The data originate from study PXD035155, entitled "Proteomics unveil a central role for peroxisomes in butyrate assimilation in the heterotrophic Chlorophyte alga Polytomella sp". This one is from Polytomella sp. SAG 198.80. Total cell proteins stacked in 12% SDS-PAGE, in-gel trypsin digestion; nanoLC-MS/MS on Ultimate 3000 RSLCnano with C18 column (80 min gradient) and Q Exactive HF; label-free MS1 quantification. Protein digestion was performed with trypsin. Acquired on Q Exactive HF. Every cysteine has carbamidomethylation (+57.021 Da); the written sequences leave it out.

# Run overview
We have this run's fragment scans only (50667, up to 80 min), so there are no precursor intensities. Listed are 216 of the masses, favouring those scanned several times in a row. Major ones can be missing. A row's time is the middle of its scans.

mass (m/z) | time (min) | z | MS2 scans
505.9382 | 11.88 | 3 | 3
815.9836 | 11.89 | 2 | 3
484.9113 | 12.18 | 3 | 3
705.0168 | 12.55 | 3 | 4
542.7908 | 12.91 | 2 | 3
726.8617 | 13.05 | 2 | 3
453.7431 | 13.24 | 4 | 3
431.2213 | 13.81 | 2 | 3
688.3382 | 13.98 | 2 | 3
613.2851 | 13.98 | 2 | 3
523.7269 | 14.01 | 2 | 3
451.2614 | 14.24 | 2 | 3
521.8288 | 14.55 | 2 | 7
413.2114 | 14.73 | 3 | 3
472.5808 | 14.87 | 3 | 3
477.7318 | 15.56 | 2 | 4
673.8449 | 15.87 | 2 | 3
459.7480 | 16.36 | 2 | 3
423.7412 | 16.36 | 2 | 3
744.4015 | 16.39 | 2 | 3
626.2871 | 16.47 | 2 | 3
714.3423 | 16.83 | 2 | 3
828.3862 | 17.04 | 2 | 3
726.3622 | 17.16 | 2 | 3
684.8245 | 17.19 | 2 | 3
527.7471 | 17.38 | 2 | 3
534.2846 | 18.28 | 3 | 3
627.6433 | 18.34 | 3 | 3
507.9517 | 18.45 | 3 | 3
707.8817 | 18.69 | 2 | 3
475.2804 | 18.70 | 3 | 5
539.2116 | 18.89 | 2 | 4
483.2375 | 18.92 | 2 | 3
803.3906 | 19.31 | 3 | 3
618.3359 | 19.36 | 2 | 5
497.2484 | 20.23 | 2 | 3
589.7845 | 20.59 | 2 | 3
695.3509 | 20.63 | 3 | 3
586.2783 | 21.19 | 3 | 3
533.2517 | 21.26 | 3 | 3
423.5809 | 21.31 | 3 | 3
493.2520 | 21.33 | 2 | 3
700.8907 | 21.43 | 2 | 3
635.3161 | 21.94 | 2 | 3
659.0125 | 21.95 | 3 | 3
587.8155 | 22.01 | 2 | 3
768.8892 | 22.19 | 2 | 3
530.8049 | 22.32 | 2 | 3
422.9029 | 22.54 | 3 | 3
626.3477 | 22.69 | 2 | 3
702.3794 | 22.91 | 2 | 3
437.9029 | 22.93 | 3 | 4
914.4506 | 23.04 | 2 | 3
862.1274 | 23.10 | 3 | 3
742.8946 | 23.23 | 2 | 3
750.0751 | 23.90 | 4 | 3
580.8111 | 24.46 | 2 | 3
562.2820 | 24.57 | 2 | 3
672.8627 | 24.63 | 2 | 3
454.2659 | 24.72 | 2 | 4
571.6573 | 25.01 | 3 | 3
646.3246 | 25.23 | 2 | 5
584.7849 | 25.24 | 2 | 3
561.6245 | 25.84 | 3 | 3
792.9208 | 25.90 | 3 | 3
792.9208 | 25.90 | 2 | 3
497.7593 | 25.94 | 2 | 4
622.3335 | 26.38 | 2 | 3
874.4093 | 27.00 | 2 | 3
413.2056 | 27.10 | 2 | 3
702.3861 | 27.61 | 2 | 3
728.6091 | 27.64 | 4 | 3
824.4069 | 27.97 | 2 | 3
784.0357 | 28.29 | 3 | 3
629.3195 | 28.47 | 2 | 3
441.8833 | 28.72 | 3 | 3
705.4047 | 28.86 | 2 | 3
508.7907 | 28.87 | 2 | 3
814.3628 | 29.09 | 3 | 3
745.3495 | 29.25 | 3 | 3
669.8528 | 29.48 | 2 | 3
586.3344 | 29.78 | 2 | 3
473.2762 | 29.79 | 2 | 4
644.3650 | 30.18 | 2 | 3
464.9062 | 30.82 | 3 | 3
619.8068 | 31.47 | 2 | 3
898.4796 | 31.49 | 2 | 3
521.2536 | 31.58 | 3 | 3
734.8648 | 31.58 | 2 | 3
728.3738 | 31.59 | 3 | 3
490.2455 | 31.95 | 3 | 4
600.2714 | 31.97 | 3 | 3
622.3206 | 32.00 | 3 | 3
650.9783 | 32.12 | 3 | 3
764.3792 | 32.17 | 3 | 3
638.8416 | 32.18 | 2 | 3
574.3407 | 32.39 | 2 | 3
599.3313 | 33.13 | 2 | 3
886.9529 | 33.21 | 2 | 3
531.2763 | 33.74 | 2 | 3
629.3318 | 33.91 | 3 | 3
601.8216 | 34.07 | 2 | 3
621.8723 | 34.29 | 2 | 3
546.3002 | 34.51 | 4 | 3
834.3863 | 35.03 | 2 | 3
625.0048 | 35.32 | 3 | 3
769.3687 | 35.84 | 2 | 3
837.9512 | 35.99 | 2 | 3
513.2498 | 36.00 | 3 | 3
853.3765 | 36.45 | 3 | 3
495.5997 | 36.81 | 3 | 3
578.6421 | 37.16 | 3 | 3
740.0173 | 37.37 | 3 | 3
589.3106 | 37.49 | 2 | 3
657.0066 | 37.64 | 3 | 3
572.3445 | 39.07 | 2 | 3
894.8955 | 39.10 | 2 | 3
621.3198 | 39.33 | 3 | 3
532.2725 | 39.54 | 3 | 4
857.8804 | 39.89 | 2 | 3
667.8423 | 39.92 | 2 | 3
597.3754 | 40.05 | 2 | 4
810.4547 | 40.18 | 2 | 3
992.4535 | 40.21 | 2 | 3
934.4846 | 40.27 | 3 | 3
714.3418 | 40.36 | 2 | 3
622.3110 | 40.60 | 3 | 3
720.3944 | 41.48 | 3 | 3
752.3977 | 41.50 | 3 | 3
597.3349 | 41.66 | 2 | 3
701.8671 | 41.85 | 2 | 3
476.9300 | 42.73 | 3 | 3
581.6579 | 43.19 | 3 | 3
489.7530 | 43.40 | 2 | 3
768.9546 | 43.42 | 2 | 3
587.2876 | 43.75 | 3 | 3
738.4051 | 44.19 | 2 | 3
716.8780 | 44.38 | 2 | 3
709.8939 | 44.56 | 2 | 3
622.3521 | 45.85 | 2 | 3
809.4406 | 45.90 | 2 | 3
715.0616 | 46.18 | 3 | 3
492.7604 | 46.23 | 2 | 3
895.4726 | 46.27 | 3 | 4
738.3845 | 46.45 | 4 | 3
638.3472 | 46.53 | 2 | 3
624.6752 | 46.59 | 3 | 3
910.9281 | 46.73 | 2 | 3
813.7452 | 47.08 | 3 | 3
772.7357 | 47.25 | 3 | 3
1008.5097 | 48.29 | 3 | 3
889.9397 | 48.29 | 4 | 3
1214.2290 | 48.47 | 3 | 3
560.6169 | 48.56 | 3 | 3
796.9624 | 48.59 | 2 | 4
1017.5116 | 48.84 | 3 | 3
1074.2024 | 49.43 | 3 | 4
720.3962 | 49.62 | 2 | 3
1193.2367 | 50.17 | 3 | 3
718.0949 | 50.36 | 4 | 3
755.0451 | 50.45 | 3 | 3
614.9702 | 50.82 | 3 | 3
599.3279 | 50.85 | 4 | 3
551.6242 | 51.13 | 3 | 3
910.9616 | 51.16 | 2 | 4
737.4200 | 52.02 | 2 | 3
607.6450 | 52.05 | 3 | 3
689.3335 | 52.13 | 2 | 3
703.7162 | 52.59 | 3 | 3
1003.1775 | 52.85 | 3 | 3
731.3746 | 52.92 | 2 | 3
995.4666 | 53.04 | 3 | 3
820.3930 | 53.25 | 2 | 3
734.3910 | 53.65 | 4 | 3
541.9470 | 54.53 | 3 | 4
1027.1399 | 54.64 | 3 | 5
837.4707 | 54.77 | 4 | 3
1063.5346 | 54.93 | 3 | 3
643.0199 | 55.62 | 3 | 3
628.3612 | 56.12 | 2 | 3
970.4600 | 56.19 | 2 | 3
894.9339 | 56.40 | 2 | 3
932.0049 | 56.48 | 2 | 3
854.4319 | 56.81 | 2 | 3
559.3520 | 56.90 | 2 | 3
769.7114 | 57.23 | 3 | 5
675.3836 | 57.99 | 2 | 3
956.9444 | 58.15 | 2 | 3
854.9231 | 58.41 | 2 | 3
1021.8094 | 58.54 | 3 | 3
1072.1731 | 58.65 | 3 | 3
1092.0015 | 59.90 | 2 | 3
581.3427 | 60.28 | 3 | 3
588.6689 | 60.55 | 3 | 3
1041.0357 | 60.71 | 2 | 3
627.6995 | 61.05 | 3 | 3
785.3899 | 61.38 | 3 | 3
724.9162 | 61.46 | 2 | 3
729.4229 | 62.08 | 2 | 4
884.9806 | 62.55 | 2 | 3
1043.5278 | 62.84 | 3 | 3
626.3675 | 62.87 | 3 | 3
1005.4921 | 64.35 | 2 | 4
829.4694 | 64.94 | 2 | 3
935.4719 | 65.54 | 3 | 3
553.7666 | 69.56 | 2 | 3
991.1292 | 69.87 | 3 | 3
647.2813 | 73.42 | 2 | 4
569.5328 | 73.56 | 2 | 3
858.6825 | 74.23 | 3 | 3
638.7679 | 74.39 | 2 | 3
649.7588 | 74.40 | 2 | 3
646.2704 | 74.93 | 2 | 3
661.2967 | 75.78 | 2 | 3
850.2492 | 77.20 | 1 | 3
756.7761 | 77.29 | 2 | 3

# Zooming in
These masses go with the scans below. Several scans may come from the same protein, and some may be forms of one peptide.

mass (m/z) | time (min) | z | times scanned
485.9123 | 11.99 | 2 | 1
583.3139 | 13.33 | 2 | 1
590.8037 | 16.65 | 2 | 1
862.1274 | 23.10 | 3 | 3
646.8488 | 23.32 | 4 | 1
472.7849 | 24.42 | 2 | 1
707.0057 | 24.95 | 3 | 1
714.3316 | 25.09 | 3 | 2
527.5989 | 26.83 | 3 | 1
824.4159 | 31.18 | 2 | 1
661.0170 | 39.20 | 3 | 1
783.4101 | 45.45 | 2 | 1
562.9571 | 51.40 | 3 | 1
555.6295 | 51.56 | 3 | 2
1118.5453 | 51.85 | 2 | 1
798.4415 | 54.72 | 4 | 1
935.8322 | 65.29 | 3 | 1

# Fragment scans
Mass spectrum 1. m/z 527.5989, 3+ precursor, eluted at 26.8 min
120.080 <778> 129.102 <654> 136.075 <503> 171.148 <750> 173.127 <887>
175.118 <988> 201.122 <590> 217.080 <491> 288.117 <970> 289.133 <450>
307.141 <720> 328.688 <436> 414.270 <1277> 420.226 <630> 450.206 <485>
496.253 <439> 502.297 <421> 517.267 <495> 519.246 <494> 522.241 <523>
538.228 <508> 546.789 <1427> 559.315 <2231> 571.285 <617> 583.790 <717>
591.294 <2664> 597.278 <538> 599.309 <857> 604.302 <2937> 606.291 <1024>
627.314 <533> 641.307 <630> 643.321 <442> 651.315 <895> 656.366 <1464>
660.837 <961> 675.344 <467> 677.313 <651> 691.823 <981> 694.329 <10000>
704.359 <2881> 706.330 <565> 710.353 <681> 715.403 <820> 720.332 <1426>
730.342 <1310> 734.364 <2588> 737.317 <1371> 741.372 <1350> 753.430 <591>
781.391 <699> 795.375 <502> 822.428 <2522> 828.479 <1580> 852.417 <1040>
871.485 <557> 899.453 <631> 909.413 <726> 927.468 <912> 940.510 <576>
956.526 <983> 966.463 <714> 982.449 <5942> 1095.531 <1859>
Fragment ions:
y6: 694.329
y8: 982.449
y7: 822.428
y9: 1095.531
y13++: 741.372
y1: 175.118
y12++: 691.823
int. TDA: 288.117
Imm-F: 120.080
a2: 171.148
y10++: 583.790
y6-NH3: 677.313
y11++: 641.307
y5: 597.278
y4: 450.206
b12++: 675.344
Rank 1: VVTDALCKPFSMGR
Probability correct: 0.99
Source protein: Glycerol-3-phosphate acyltransferase, chloroplastic (PPAR00522_LOCUS18372, A0A7S0YPF3, Polytomella parva)

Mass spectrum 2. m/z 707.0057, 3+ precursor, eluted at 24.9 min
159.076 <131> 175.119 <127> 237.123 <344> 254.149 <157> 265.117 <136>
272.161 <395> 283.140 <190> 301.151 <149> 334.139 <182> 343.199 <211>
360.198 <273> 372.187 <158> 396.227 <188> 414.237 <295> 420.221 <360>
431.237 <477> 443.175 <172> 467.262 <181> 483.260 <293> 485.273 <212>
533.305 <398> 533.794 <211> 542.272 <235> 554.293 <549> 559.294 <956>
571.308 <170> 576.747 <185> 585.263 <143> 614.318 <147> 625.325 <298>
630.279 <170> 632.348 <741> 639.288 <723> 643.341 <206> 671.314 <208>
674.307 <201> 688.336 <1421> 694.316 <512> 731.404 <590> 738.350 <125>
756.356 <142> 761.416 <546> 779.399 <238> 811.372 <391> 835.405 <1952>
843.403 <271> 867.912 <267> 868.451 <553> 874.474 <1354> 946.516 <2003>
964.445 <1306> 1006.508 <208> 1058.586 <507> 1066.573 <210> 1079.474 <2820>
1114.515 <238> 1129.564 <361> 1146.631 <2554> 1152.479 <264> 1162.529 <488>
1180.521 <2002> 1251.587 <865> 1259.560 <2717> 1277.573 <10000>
Fragment ions:
y11: 1277.573
y9: 1079.474
y11-H2O: 1259.560
y10: 1180.521
y7: 835.405
y6: 688.336
y8: 964.445
y5: 559.294
y11++: 639.288
b7-H2O: 554.293
y12-H2O++: 694.316
y4: 431.237
b3: 272.161
b8-H2O: 625.325
b5: 414.237
y3: 360.198
y5-NH3: 542.272
b6: 485.273
b4: 343.199
y6-NH3: 671.314
b8: 643.341
b5-H2O: 396.227
b6-H2O: 467.262
int. PTDE: 443.175
b3-H2O: 254.149
int. AAAS: 301.151
b2: 159.076
y1: 175.119
Rank 1: SALAAASAAQPTDEFEQAANR
Probability correct: 0.99
Source protein: Mitochondrial ATP synthase subunit delta (PPAR00522_LOCUS737, E6PBK6, Polytomella parva)

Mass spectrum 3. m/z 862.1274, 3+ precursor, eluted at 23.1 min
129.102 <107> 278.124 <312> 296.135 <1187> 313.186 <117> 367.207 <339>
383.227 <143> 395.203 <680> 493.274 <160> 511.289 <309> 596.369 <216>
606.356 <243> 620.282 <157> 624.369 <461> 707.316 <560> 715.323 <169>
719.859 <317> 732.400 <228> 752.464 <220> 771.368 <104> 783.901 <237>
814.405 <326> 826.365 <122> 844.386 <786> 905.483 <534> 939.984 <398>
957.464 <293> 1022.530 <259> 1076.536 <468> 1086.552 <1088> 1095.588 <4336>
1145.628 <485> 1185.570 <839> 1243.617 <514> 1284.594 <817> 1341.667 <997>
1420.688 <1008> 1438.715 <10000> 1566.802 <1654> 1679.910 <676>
Fragment ions:
y14: 1438.715
y21++: 1095.588
y15: 1566.802
b3: 296.135
y14-H2O: 1420.688
y13: 1341.667
y11: 1185.570
y8: 844.386
b4: 395.203
y16: 1679.910
y7: 707.316
b9: 905.483
int. PTIAQL: 624.369
y18++: 939.984
a4: 367.207
y14++: 719.859
b3-H2O: 278.124
int. PTIAQ: 511.289
y9: 957.464
y15++: 783.901
y6: 620.282
int. PTIA: 383.227
y8-H2O: 826.365
int. IAQ: 313.186
y1-H2O: 129.102
Rank 1: ASHVPTIAQLKPGVVELHSGAESEK
Probability correct: 0.99
Source protein: Mitochondrial ATP synthase subunit delta (PPAR00522_LOCUS737, E6PBK6, Polytomella parva)

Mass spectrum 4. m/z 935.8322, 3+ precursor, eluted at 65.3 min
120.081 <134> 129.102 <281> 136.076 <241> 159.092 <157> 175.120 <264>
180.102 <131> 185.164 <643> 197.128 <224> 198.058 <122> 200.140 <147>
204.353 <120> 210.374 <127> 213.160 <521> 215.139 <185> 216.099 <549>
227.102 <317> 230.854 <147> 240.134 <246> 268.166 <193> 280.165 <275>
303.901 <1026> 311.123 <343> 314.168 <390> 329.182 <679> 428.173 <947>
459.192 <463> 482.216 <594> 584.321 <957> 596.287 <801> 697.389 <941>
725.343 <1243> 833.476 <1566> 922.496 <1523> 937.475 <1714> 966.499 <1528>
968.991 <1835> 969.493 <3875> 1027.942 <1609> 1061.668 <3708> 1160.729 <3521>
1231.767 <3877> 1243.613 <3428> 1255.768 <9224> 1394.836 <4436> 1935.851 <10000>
Fragment ions: none made
Rank 1: no confident match

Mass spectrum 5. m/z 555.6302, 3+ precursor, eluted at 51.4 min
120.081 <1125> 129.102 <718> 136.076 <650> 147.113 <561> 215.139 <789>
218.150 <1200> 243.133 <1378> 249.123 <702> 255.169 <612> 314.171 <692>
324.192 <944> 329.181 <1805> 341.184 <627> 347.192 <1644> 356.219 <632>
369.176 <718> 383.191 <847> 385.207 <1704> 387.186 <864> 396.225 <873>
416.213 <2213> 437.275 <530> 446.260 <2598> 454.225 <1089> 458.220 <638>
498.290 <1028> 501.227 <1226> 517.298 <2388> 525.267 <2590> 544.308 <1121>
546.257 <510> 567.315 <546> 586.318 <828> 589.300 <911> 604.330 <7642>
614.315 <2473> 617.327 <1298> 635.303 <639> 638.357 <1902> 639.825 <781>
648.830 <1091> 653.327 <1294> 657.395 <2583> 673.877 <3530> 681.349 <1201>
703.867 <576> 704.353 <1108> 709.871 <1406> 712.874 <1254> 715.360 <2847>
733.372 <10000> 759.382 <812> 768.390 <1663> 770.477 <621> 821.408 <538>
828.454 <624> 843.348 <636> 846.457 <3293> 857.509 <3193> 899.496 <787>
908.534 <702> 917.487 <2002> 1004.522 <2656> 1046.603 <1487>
Fragment ions:
y7: 733.372
y6: 604.330
y8: 846.457
y7-H2O: 715.360
y10: 1004.522
y4: 446.260
y5: 517.298
y9: 917.487
y3-H2O: 329.181
b4: 385.207
y3: 347.192
int. IE: 243.133
y2: 218.150
b5: 498.290
int. ESAV: 387.186
y6-H2O: 586.318
int. IE-CO: 215.139
y1-H2O: 129.102
int. AIE: 314.171
Imm-Y: 136.076
int. IEL: 356.219
y1: 147.113
Rank 1: AAIELYSALESAVEAK
Probability correct: 0.99
Source protein: Mitochondrial ATP synthase subunit delta (PPAR00522_LOCUS737, E6PBK6, Polytomella parva)

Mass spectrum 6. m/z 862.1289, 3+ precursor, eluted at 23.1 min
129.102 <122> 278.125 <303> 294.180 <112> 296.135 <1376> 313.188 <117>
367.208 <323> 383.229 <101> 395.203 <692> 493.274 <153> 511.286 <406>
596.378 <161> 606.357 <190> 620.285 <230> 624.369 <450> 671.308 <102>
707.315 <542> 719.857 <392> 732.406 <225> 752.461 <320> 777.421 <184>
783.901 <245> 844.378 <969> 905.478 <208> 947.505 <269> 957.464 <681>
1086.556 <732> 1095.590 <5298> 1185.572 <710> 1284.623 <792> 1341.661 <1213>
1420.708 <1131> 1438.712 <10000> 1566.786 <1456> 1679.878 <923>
The same precursor as scan 3 and at about the same time. The peaks in common include that scan's y11, y13, y14, y14++, y15, y15++, y16 and y21++.
Fragment ions:
y14: 1438.712
y21++: 1095.590
y15: 1566.786
b3: 296.135
y13: 1341.661
y14-H2O: 1420.708
y8: 844.378
y16: 1679.878
y12: 1284.623
y11: 1185.572
b4: 395.203
y9: 957.464
y7: 707.315
int. PTIAQL: 624.369
int. PTIAQ: 511.286
y14++: 719.857
a4: 367.208
b3-H2O: 278.125
y15++: 783.901
y6: 620.285
b9: 905.478
b8: 777.421
y1-H2O: 129.102
int. IAQ: 313.188
int. PTIA: 383.229
Rank 1: ASHVPTIAQLKPGVVELHSGAESEK
Probability correct: 0.99
Source protein: Mitochondrial ATP synthase subunit delta (PPAR00522_LOCUS737, E6PBK6, Polytomella parva)

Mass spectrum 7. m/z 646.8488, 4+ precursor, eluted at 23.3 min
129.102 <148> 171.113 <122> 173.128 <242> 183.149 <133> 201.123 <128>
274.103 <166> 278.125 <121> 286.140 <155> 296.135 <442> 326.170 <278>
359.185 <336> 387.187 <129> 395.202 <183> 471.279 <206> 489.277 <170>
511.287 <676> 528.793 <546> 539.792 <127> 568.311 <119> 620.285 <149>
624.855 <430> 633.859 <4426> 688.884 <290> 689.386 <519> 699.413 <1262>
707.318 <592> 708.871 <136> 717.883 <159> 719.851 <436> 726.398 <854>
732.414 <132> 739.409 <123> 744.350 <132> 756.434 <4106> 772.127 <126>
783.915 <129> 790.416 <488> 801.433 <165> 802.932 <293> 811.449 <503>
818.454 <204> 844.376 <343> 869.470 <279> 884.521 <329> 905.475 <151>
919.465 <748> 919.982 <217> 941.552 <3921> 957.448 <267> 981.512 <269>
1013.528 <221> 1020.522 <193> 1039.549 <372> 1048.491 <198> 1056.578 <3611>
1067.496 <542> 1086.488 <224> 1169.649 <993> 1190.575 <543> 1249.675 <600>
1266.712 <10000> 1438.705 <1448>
The same neutral mass as scan 6, in a different charge state and at about the same time. The peaks in common include that scan's b9, y6, y7, y8, y9, y14, y14++ and y15++.
Fragment ions:
y14: 1438.705
y7: 707.318
b3: 296.135
y14++: 719.851
y8: 844.376
y9: 957.448
y10: 1086.488
b4: 395.202
b9: 905.475
y6: 620.285
y1-H2O: 129.102
y15++: 783.915
b3-H2O: 278.125
Rank 1: ASHVPTIAQLKPGVVELHSGAESEK
Probability correct: 0.90
Source protein: Mitochondrial ATP synthase subunit delta (PPAR00522_LOCUS737, E6PBK6, Polytomella parva)

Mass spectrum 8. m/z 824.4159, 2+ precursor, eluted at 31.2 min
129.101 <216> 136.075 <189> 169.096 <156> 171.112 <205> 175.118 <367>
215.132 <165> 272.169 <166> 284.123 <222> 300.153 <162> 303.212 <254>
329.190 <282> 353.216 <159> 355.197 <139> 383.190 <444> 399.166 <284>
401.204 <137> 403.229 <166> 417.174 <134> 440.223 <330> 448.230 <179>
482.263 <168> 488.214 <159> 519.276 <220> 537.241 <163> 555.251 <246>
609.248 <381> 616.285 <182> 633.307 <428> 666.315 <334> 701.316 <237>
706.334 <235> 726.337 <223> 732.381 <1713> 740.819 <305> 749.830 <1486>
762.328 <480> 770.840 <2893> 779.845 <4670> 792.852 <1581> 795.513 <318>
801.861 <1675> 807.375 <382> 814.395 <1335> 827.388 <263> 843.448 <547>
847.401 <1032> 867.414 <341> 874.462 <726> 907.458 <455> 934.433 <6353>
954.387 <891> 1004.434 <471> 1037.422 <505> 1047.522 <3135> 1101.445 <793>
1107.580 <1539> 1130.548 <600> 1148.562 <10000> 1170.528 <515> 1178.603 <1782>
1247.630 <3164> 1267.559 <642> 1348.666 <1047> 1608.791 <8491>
Fragment ions:
y10: 1148.562
y8: 934.433
y11: 1247.630
y9: 1047.522
y6: 732.381
y12: 1348.666
y7: 847.401
y10-H2O: 1130.548
b4-H2O: 383.190
y5: 633.307
y1: 175.118
b2: 171.112
y5-NH3: 616.285
y3: 448.230
b3: 300.153
b4: 401.204
Rank 1: VAETVTLSDVNALCR
Probability correct: 0.99
Source protein: Mitochondrial processing peptidase (PPAR00522_LOCUS13344, A0A7S0YIH8, Polytomella parva)

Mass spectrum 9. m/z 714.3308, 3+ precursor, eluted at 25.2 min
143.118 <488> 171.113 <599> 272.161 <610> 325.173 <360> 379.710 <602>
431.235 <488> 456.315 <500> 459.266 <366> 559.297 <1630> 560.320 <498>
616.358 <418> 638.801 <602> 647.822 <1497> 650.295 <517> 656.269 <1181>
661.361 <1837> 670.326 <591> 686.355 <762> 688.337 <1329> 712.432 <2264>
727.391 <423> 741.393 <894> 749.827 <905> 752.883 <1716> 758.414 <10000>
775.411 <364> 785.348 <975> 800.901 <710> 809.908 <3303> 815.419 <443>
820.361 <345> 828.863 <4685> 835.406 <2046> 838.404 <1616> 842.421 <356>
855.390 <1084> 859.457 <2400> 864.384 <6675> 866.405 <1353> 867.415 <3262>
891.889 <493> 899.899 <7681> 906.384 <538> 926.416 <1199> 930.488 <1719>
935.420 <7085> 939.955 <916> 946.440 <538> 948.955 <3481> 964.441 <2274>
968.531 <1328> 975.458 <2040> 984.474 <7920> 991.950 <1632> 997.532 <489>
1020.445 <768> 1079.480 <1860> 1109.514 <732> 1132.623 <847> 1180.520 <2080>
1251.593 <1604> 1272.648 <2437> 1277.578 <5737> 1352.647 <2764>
Fragment ions: none made
Rank 1: none found

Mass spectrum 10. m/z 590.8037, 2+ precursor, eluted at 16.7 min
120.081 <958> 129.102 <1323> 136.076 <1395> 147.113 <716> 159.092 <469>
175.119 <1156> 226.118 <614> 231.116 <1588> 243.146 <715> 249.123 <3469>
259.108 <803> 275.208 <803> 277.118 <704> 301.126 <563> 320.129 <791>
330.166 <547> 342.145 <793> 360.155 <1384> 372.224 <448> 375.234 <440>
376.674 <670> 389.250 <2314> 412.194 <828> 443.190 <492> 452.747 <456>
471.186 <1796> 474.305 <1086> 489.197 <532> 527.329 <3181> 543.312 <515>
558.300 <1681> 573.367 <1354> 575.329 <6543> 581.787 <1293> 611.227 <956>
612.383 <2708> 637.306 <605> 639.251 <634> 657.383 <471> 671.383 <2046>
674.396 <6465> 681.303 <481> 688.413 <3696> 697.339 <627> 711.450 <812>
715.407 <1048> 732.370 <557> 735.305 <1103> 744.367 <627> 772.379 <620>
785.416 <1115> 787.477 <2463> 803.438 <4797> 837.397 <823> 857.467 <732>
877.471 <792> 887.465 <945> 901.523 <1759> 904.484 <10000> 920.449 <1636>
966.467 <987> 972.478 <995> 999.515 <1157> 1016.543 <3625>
Fragment ions:
y7: 904.484
y4: 575.329
y5: 674.396
y6: 803.438
a2: 249.123
y3: 389.250
y4-NH3: 558.300
b3-H2O: 360.155
y1-H2O: 129.102
Imm-F: 120.081
y7-NH3: 887.465
b2-H2O: 259.108
y2: 275.208
y1: 147.113
int. NK: 243.146
b2: 277.118
int. WN: 301.126
int. TEV: 330.166
b4-H2O: 489.197
Imm-W: 159.092
y7++: 452.747
y3-NH3: 372.224
Rank 1: EFTEVWNKK
Probability correct: 0.99
Source protein: Mitochondrial ATP synthase subunit delta (PPAR00522_LOCUS737, E6PBK6, Polytomella parva)

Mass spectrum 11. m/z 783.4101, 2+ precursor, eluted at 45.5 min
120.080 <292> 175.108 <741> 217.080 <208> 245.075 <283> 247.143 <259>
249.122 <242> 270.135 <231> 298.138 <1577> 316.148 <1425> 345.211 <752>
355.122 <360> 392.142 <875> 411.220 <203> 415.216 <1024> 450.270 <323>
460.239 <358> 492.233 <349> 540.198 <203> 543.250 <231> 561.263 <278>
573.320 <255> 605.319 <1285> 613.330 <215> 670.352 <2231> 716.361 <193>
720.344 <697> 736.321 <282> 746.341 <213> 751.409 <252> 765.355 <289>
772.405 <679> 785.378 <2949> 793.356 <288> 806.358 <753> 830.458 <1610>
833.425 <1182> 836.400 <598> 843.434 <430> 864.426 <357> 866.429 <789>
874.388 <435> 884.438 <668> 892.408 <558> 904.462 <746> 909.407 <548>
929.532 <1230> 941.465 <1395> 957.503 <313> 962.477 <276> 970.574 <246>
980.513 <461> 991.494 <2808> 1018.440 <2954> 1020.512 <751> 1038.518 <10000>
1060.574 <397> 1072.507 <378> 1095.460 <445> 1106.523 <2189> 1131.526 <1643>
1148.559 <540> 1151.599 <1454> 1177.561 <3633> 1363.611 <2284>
Fragment ions:
y10: 1038.518
y7: 785.378
y6: 670.352
b3-H2O: 298.138
y11: 1151.599
b3: 316.148
y9: 941.465
b4: 415.216
y8-H2O: 866.429
y10-H2O: 1020.512
y8: 884.438
y4: 450.270
Imm-F: 120.080
y5: 613.330
b2: 217.080
Rank 1: DTVVLPGVDGYFGVK
Probability correct: 0.99
Source protein: Mitochondrial ATP synthase subunit delta (PPAR00522_LOCUS737, E6PBK6, Polytomella parva)
Probable co-eluting peptide: FEDLMVSGIIDPTK (2+), giving y3 345.211, b3 392.142, y4 460.239, y5 573.320, y8 830.458

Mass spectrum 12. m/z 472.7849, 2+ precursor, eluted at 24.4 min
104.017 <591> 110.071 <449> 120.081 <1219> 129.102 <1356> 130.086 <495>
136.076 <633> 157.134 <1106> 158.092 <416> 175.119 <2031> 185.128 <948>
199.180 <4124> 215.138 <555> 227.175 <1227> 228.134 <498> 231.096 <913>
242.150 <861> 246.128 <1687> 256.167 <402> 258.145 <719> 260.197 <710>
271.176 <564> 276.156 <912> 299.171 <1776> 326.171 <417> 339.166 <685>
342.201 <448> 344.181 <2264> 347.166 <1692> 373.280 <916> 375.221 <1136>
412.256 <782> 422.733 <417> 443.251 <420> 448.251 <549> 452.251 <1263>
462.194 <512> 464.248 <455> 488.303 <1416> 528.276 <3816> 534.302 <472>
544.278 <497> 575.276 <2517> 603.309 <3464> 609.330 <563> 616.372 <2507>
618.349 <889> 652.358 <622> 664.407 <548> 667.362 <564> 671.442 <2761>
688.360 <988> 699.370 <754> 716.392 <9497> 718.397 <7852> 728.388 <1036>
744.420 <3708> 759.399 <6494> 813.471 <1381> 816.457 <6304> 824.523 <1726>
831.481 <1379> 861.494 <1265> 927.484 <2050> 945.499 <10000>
Fragment ions:
y6: 718.397
a2: 199.180
y4: 488.303
y7-H2O: 813.471
y7: 831.481
y1-H2O: 129.102
b2: 227.175
y3: 375.221
y2: 276.156
y2-H2O: 258.145
y1-NH3: 130.086
Rank 1: LLTELVEK
Probability correct: 0.85
Source protein: 50S ribosomal protein L17 (PPAR00522_LOCUS12976, A0A7S0V9G9, Polytomella parva)

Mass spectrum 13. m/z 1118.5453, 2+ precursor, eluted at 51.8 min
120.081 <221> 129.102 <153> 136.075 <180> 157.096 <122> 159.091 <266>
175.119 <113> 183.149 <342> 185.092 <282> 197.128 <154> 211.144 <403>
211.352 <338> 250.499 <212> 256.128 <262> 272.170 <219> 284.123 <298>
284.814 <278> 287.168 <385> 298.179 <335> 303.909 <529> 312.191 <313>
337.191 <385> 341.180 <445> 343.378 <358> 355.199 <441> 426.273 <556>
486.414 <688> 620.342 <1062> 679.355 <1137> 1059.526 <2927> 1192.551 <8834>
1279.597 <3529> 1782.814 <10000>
Fragment ions:
y17: 1782.814
y11: 1192.551
y12: 1279.597
y5: 620.342
b4: 341.180
int. PL: 211.144
int. PL-CO: 183.149
int. SP: 185.092
Imm-W: 159.091
int. PSA: 256.128
Imm-F: 120.081
a2: 129.102
b2: 157.096
Rank 1: VGSPLPSATFSPSDMAASWISK
Probability correct: 0.90
Source protein: Mitochondrial processing peptidase (PPAR00522_LOCUS13344, A0A7S0YIH8, Polytomella parva)

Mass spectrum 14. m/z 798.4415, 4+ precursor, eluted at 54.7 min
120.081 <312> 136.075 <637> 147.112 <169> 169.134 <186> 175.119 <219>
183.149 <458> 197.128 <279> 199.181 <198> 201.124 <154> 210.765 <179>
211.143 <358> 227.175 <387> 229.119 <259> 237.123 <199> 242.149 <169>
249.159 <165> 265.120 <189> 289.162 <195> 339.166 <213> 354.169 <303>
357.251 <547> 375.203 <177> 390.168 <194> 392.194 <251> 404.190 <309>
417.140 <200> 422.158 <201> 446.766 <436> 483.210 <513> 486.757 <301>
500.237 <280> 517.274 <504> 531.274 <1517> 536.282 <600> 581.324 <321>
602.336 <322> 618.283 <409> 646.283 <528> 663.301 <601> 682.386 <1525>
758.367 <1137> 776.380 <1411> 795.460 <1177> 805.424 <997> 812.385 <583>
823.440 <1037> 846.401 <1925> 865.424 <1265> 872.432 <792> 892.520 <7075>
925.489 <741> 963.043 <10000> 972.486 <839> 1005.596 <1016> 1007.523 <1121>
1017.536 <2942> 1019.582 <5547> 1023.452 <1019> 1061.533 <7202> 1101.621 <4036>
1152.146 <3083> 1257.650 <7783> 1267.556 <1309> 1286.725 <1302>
Fragment ions:
y18++: 963.043
y8: 892.520
y19++: 1019.582
y6: 682.386
b6: 776.380
y12: 1286.725
y7: 795.460
b6-H2O: 758.367
y9: 1005.596
b8-H2O: 972.486
b7-NH3: 872.432
Imm-Y: 136.075
b5: 663.301
int. PITSH: 536.282
y3: 357.251
b5-NH3: 646.283
b4-NH3: 483.210
int. PL-CO: 183.149
y8++: 446.766
int. LL: 227.175
int. PL: 211.143
b3-NH3: 354.169
b4: 500.237
int. TY-CO: 237.123
int. LL-CO: 199.181
int. TY: 265.120
b2: 242.149
y1: 147.112
int. TV: 201.124
Rank 1: QLEEYLLTYLGTVRPQPSPLPITSHPLK
Probability correct: 0.90
Source protein: Mitochondrial processing peptidase (PPAR00522_LOCUS13344, A0A7S0YIH8, Polytomella parva)

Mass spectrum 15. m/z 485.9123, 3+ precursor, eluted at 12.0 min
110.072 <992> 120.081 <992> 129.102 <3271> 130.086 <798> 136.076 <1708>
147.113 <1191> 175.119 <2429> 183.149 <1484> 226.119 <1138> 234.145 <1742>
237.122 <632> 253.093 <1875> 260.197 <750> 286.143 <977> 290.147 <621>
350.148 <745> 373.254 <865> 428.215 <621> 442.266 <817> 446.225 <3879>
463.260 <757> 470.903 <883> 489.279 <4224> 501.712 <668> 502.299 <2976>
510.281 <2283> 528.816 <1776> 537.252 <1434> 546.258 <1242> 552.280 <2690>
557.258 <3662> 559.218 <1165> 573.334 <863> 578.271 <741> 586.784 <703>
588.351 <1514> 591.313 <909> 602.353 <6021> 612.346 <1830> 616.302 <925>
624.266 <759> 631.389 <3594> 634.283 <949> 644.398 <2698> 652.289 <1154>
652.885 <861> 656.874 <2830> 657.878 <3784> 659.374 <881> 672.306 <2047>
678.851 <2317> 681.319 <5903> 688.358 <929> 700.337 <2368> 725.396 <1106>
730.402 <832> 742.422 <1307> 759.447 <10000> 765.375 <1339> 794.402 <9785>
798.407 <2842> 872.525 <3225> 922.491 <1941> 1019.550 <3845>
Fragment ions:
y6: 794.402
y5: 681.319
y8: 1019.550
y4: 552.280
y1: 175.119
y8++: 510.281
y7: 922.491
Imm-Y: 136.076
Imm-H: 110.072
int. PHD: 350.148
Rank 1: SPHDPKLEDVYR
Probability correct: 0.99
Source protein: Calcium-dependent protein kinase (PPAR00522_LOCUS6329, A0A7S0URY2, Polytomella parva)

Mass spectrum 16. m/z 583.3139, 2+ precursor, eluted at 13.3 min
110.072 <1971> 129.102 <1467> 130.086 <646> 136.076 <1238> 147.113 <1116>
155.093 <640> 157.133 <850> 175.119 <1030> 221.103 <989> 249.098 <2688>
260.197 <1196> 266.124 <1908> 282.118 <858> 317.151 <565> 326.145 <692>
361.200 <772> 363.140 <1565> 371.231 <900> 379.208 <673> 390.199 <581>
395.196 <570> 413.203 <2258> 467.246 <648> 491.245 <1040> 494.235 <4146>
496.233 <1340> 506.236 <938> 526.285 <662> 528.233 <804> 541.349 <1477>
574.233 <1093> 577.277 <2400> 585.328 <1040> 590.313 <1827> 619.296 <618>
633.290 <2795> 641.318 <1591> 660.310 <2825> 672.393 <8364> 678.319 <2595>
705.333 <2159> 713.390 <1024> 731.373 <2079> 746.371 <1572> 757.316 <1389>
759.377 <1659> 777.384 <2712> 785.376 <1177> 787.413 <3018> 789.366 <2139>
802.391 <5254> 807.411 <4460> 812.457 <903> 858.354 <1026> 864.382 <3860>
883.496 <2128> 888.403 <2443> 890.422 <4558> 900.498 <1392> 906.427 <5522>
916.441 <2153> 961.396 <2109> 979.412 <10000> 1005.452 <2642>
Fragment ions:
y6: 672.393
b8: 906.427
b4: 494.235
y7: 787.413
b6-H2O: 660.310
b7: 777.384
b2-NH3: 249.098
b6: 678.319
int. IDPS: 413.203
Imm-H: 110.072
b2: 266.124
b7-H2O: 759.377
y1-H2O: 129.102
y8: 900.498
y2: 260.197
y1: 147.113
y3-H2O: 371.231
b3-H2O: 361.200
b3: 379.208
int. PSVEL: 526.285
y1-NH3: 130.086
Rank 1: HQIDPSVELK
Probability correct: 0.99
Source protein: 50S ribosomal protein L17 (PPAR00522_LOCUS12976, A0A7S0V9G9, Polytomella parva)
Probable co-eluting peptide: SGHAVGDIPGVR (2+), giving y1 175.119, b3 282.118, y7 713.390, y8 812.457, y9 883.496

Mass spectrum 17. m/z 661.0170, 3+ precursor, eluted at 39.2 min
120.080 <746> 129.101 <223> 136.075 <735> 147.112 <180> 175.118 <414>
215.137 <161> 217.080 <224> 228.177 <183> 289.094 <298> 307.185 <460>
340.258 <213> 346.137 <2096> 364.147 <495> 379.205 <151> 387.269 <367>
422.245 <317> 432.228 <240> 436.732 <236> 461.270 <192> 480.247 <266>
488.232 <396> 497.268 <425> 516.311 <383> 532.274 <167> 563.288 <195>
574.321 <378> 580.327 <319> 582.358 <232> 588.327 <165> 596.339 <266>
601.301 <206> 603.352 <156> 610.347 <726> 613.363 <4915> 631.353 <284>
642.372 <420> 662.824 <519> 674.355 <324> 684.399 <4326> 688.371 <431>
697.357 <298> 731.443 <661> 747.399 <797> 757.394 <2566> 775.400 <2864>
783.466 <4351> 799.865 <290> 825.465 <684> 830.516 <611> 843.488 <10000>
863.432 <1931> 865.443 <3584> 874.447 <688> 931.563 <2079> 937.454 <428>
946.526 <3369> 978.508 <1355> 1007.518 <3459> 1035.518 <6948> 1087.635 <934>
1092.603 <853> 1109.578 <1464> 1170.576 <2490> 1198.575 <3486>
Fragment ions:
b9: 1035.518
y5: 613.363
y7: 783.466
y6: 684.399
b10: 1198.575
a9: 1007.518
y8: 946.526
b7: 775.400
b7-H2O: 757.394
Imm-F: 120.080
Imm-Y: 136.075
y5++: 307.185
b6: 688.371
y1: 175.118
y4: 516.311
y3: 387.269
b5: 631.353
y5-NH3: 596.339
b8++: 436.732
b7-H2O++: 379.205
Rank 1: FRDLVGSPYYVAPEVLR
Probability correct: 0.99
Source protein: Calcium-dependent protein kinase (PPAR00522_LOCUS6329, A0A7S0URY2, Polytomella parva)

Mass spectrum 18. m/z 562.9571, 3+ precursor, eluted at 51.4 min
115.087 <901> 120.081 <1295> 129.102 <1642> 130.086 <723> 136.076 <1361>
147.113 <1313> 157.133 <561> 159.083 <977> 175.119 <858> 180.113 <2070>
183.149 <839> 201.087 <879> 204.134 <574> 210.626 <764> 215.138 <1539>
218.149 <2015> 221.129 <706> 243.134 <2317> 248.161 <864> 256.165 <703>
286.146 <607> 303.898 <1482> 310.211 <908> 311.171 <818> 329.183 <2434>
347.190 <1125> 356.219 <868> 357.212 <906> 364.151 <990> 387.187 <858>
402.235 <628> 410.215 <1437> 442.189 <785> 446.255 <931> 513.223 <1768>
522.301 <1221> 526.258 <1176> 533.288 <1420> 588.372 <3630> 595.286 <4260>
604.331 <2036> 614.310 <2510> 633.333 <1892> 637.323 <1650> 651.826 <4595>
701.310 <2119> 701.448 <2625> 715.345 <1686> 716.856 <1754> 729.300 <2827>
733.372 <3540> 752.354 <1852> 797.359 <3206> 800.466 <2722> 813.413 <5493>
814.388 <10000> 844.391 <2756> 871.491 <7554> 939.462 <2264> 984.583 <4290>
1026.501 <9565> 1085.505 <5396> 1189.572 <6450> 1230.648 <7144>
Relative to scan 5, this peptide measures about 21.98 Da heavier. Shared peaks include that scan's y1, y2, y3, y4 and y6. Shifted by that mass: scan 5's y9 to 939.462, y10 to 1026.501.
Fragment ions:
y10: 1026.501
y11: 1189.572
y12++: 651.826
y11++: 595.286
y3-H2O: 329.183
y9: 939.462
y6: 604.331
y2: 218.149
y1-H2O: 129.102
Imm-Y: 136.076
y1: 147.113
y3: 347.190
y4: 446.255
a2: 115.087
int. IEL: 356.219
int. SAVE: 387.187
y1-NH3: 130.086
b3: 256.165
Rank 1: AAIELYSALESAVEAK plus a sodium ion in place of a proton (+21.982 Da), site not determined
Probability correct: 0.90
Source protein: Mitochondrial ATP synthase subunit delta (PPAR00522_LOCUS737, E6PBK6, Polytomella parva)

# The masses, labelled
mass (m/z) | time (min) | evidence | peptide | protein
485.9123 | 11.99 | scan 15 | SPHDPKLEDVYR | Calcium-dependent protein kinase (A0A7S0URY2)
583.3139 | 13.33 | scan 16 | HQIDPSVELK | 50S ribosomal protein L17 (A0A7S0V9G9)
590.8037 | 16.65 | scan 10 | EFTEVWNKK | Mitochondrial ATP synthase subunit delta (E6PBK6)
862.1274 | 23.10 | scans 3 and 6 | ASHVPTIAQLKPGVVELHSGAESEK | Mitochondrial ATP synthase subunit delta (E6PBK6)
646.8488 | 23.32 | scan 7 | ASHVPTIAQLKPGVVELHSGAESEK | Mitochondrial ATP synthase subunit delta (E6PBK6)
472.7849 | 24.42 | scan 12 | LLTELVEK | 50S ribosomal protein L17 (A0A7S0V9G9)
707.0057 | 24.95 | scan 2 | SALAAASAAQPTDEFEQAANR | Mitochondrial ATP synthase subunit delta (E6PBK6)
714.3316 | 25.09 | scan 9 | unassigned | -
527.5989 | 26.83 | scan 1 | VVTDALCKPFSMGR | Glycerol-3-phosphate acyltransferase, chloroplastic (A0A7S0YPF3)
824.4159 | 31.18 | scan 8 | VAETVTLSDVNALCR | Mitochondrial processing peptidase (A0A7S0YIH8)
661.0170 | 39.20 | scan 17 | FRDLVGSPYYVAPEVLR | Calcium-dependent protein kinase (A0A7S0URY2)
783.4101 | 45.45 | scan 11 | DTVVLPGVDGYFGVK | Mitochondrial ATP synthase subunit delta (E6PBK6)
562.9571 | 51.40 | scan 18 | AAIELYSALESAVEAK with a sodium ion in place of a proton (+21.982 Da) (unlocalised) | Mitochondrial ATP synthase subunit delta (E6PBK6)
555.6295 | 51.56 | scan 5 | AAIELYSALESAVEAK | Mitochondrial ATP synthase subunit delta (E6PBK6)
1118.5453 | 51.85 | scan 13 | VGSPLPSATFSPSDMAASWISK | Mitochondrial processing peptidase (A0A7S0YIH8)
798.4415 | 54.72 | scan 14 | QLEEYLLTYLGTVRPQPSPLPITSHPLK | Mitochondrial processing peptidase (A0A7S0YIH8)
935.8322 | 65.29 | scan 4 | unassigned | -

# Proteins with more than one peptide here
- Scans 2, 3, 5, 6, 7, 10, 11 and 18: 5 peptides of Mitochondrial ATP synthase subunit delta (PPAR00522_LOCUS737, E6PBK6, Polytomella parva). These scans cover residues 32-40, 87-126 and 162-198 of its 199 residues.
- Scans 8, 13 and 14: 3 peptides of Mitochondrial processing peptidase (PPAR00522_LOCUS13344, A0A7S0YIH8, Polytomella parva). These scans cover residues 353-374, 615-629 and 1001-1028 of its 1301 residues.
- Scans 12 and 16: 2 peptides of 50S ribosomal protein L17 (PPAR00522_LOCUS12976, A0A7S0V9G9, Polytomella parva). These scans cover residues 36-43 and 155-164 of its 187 residues.
- Scans 15 and 17: 2 peptides of Calcium-dependent protein kinase (PPAR00522_LOCUS6329, A0A7S0URY2, Polytomella parva). These scans cover residues 19-30 and 187-203 of its 486 residues.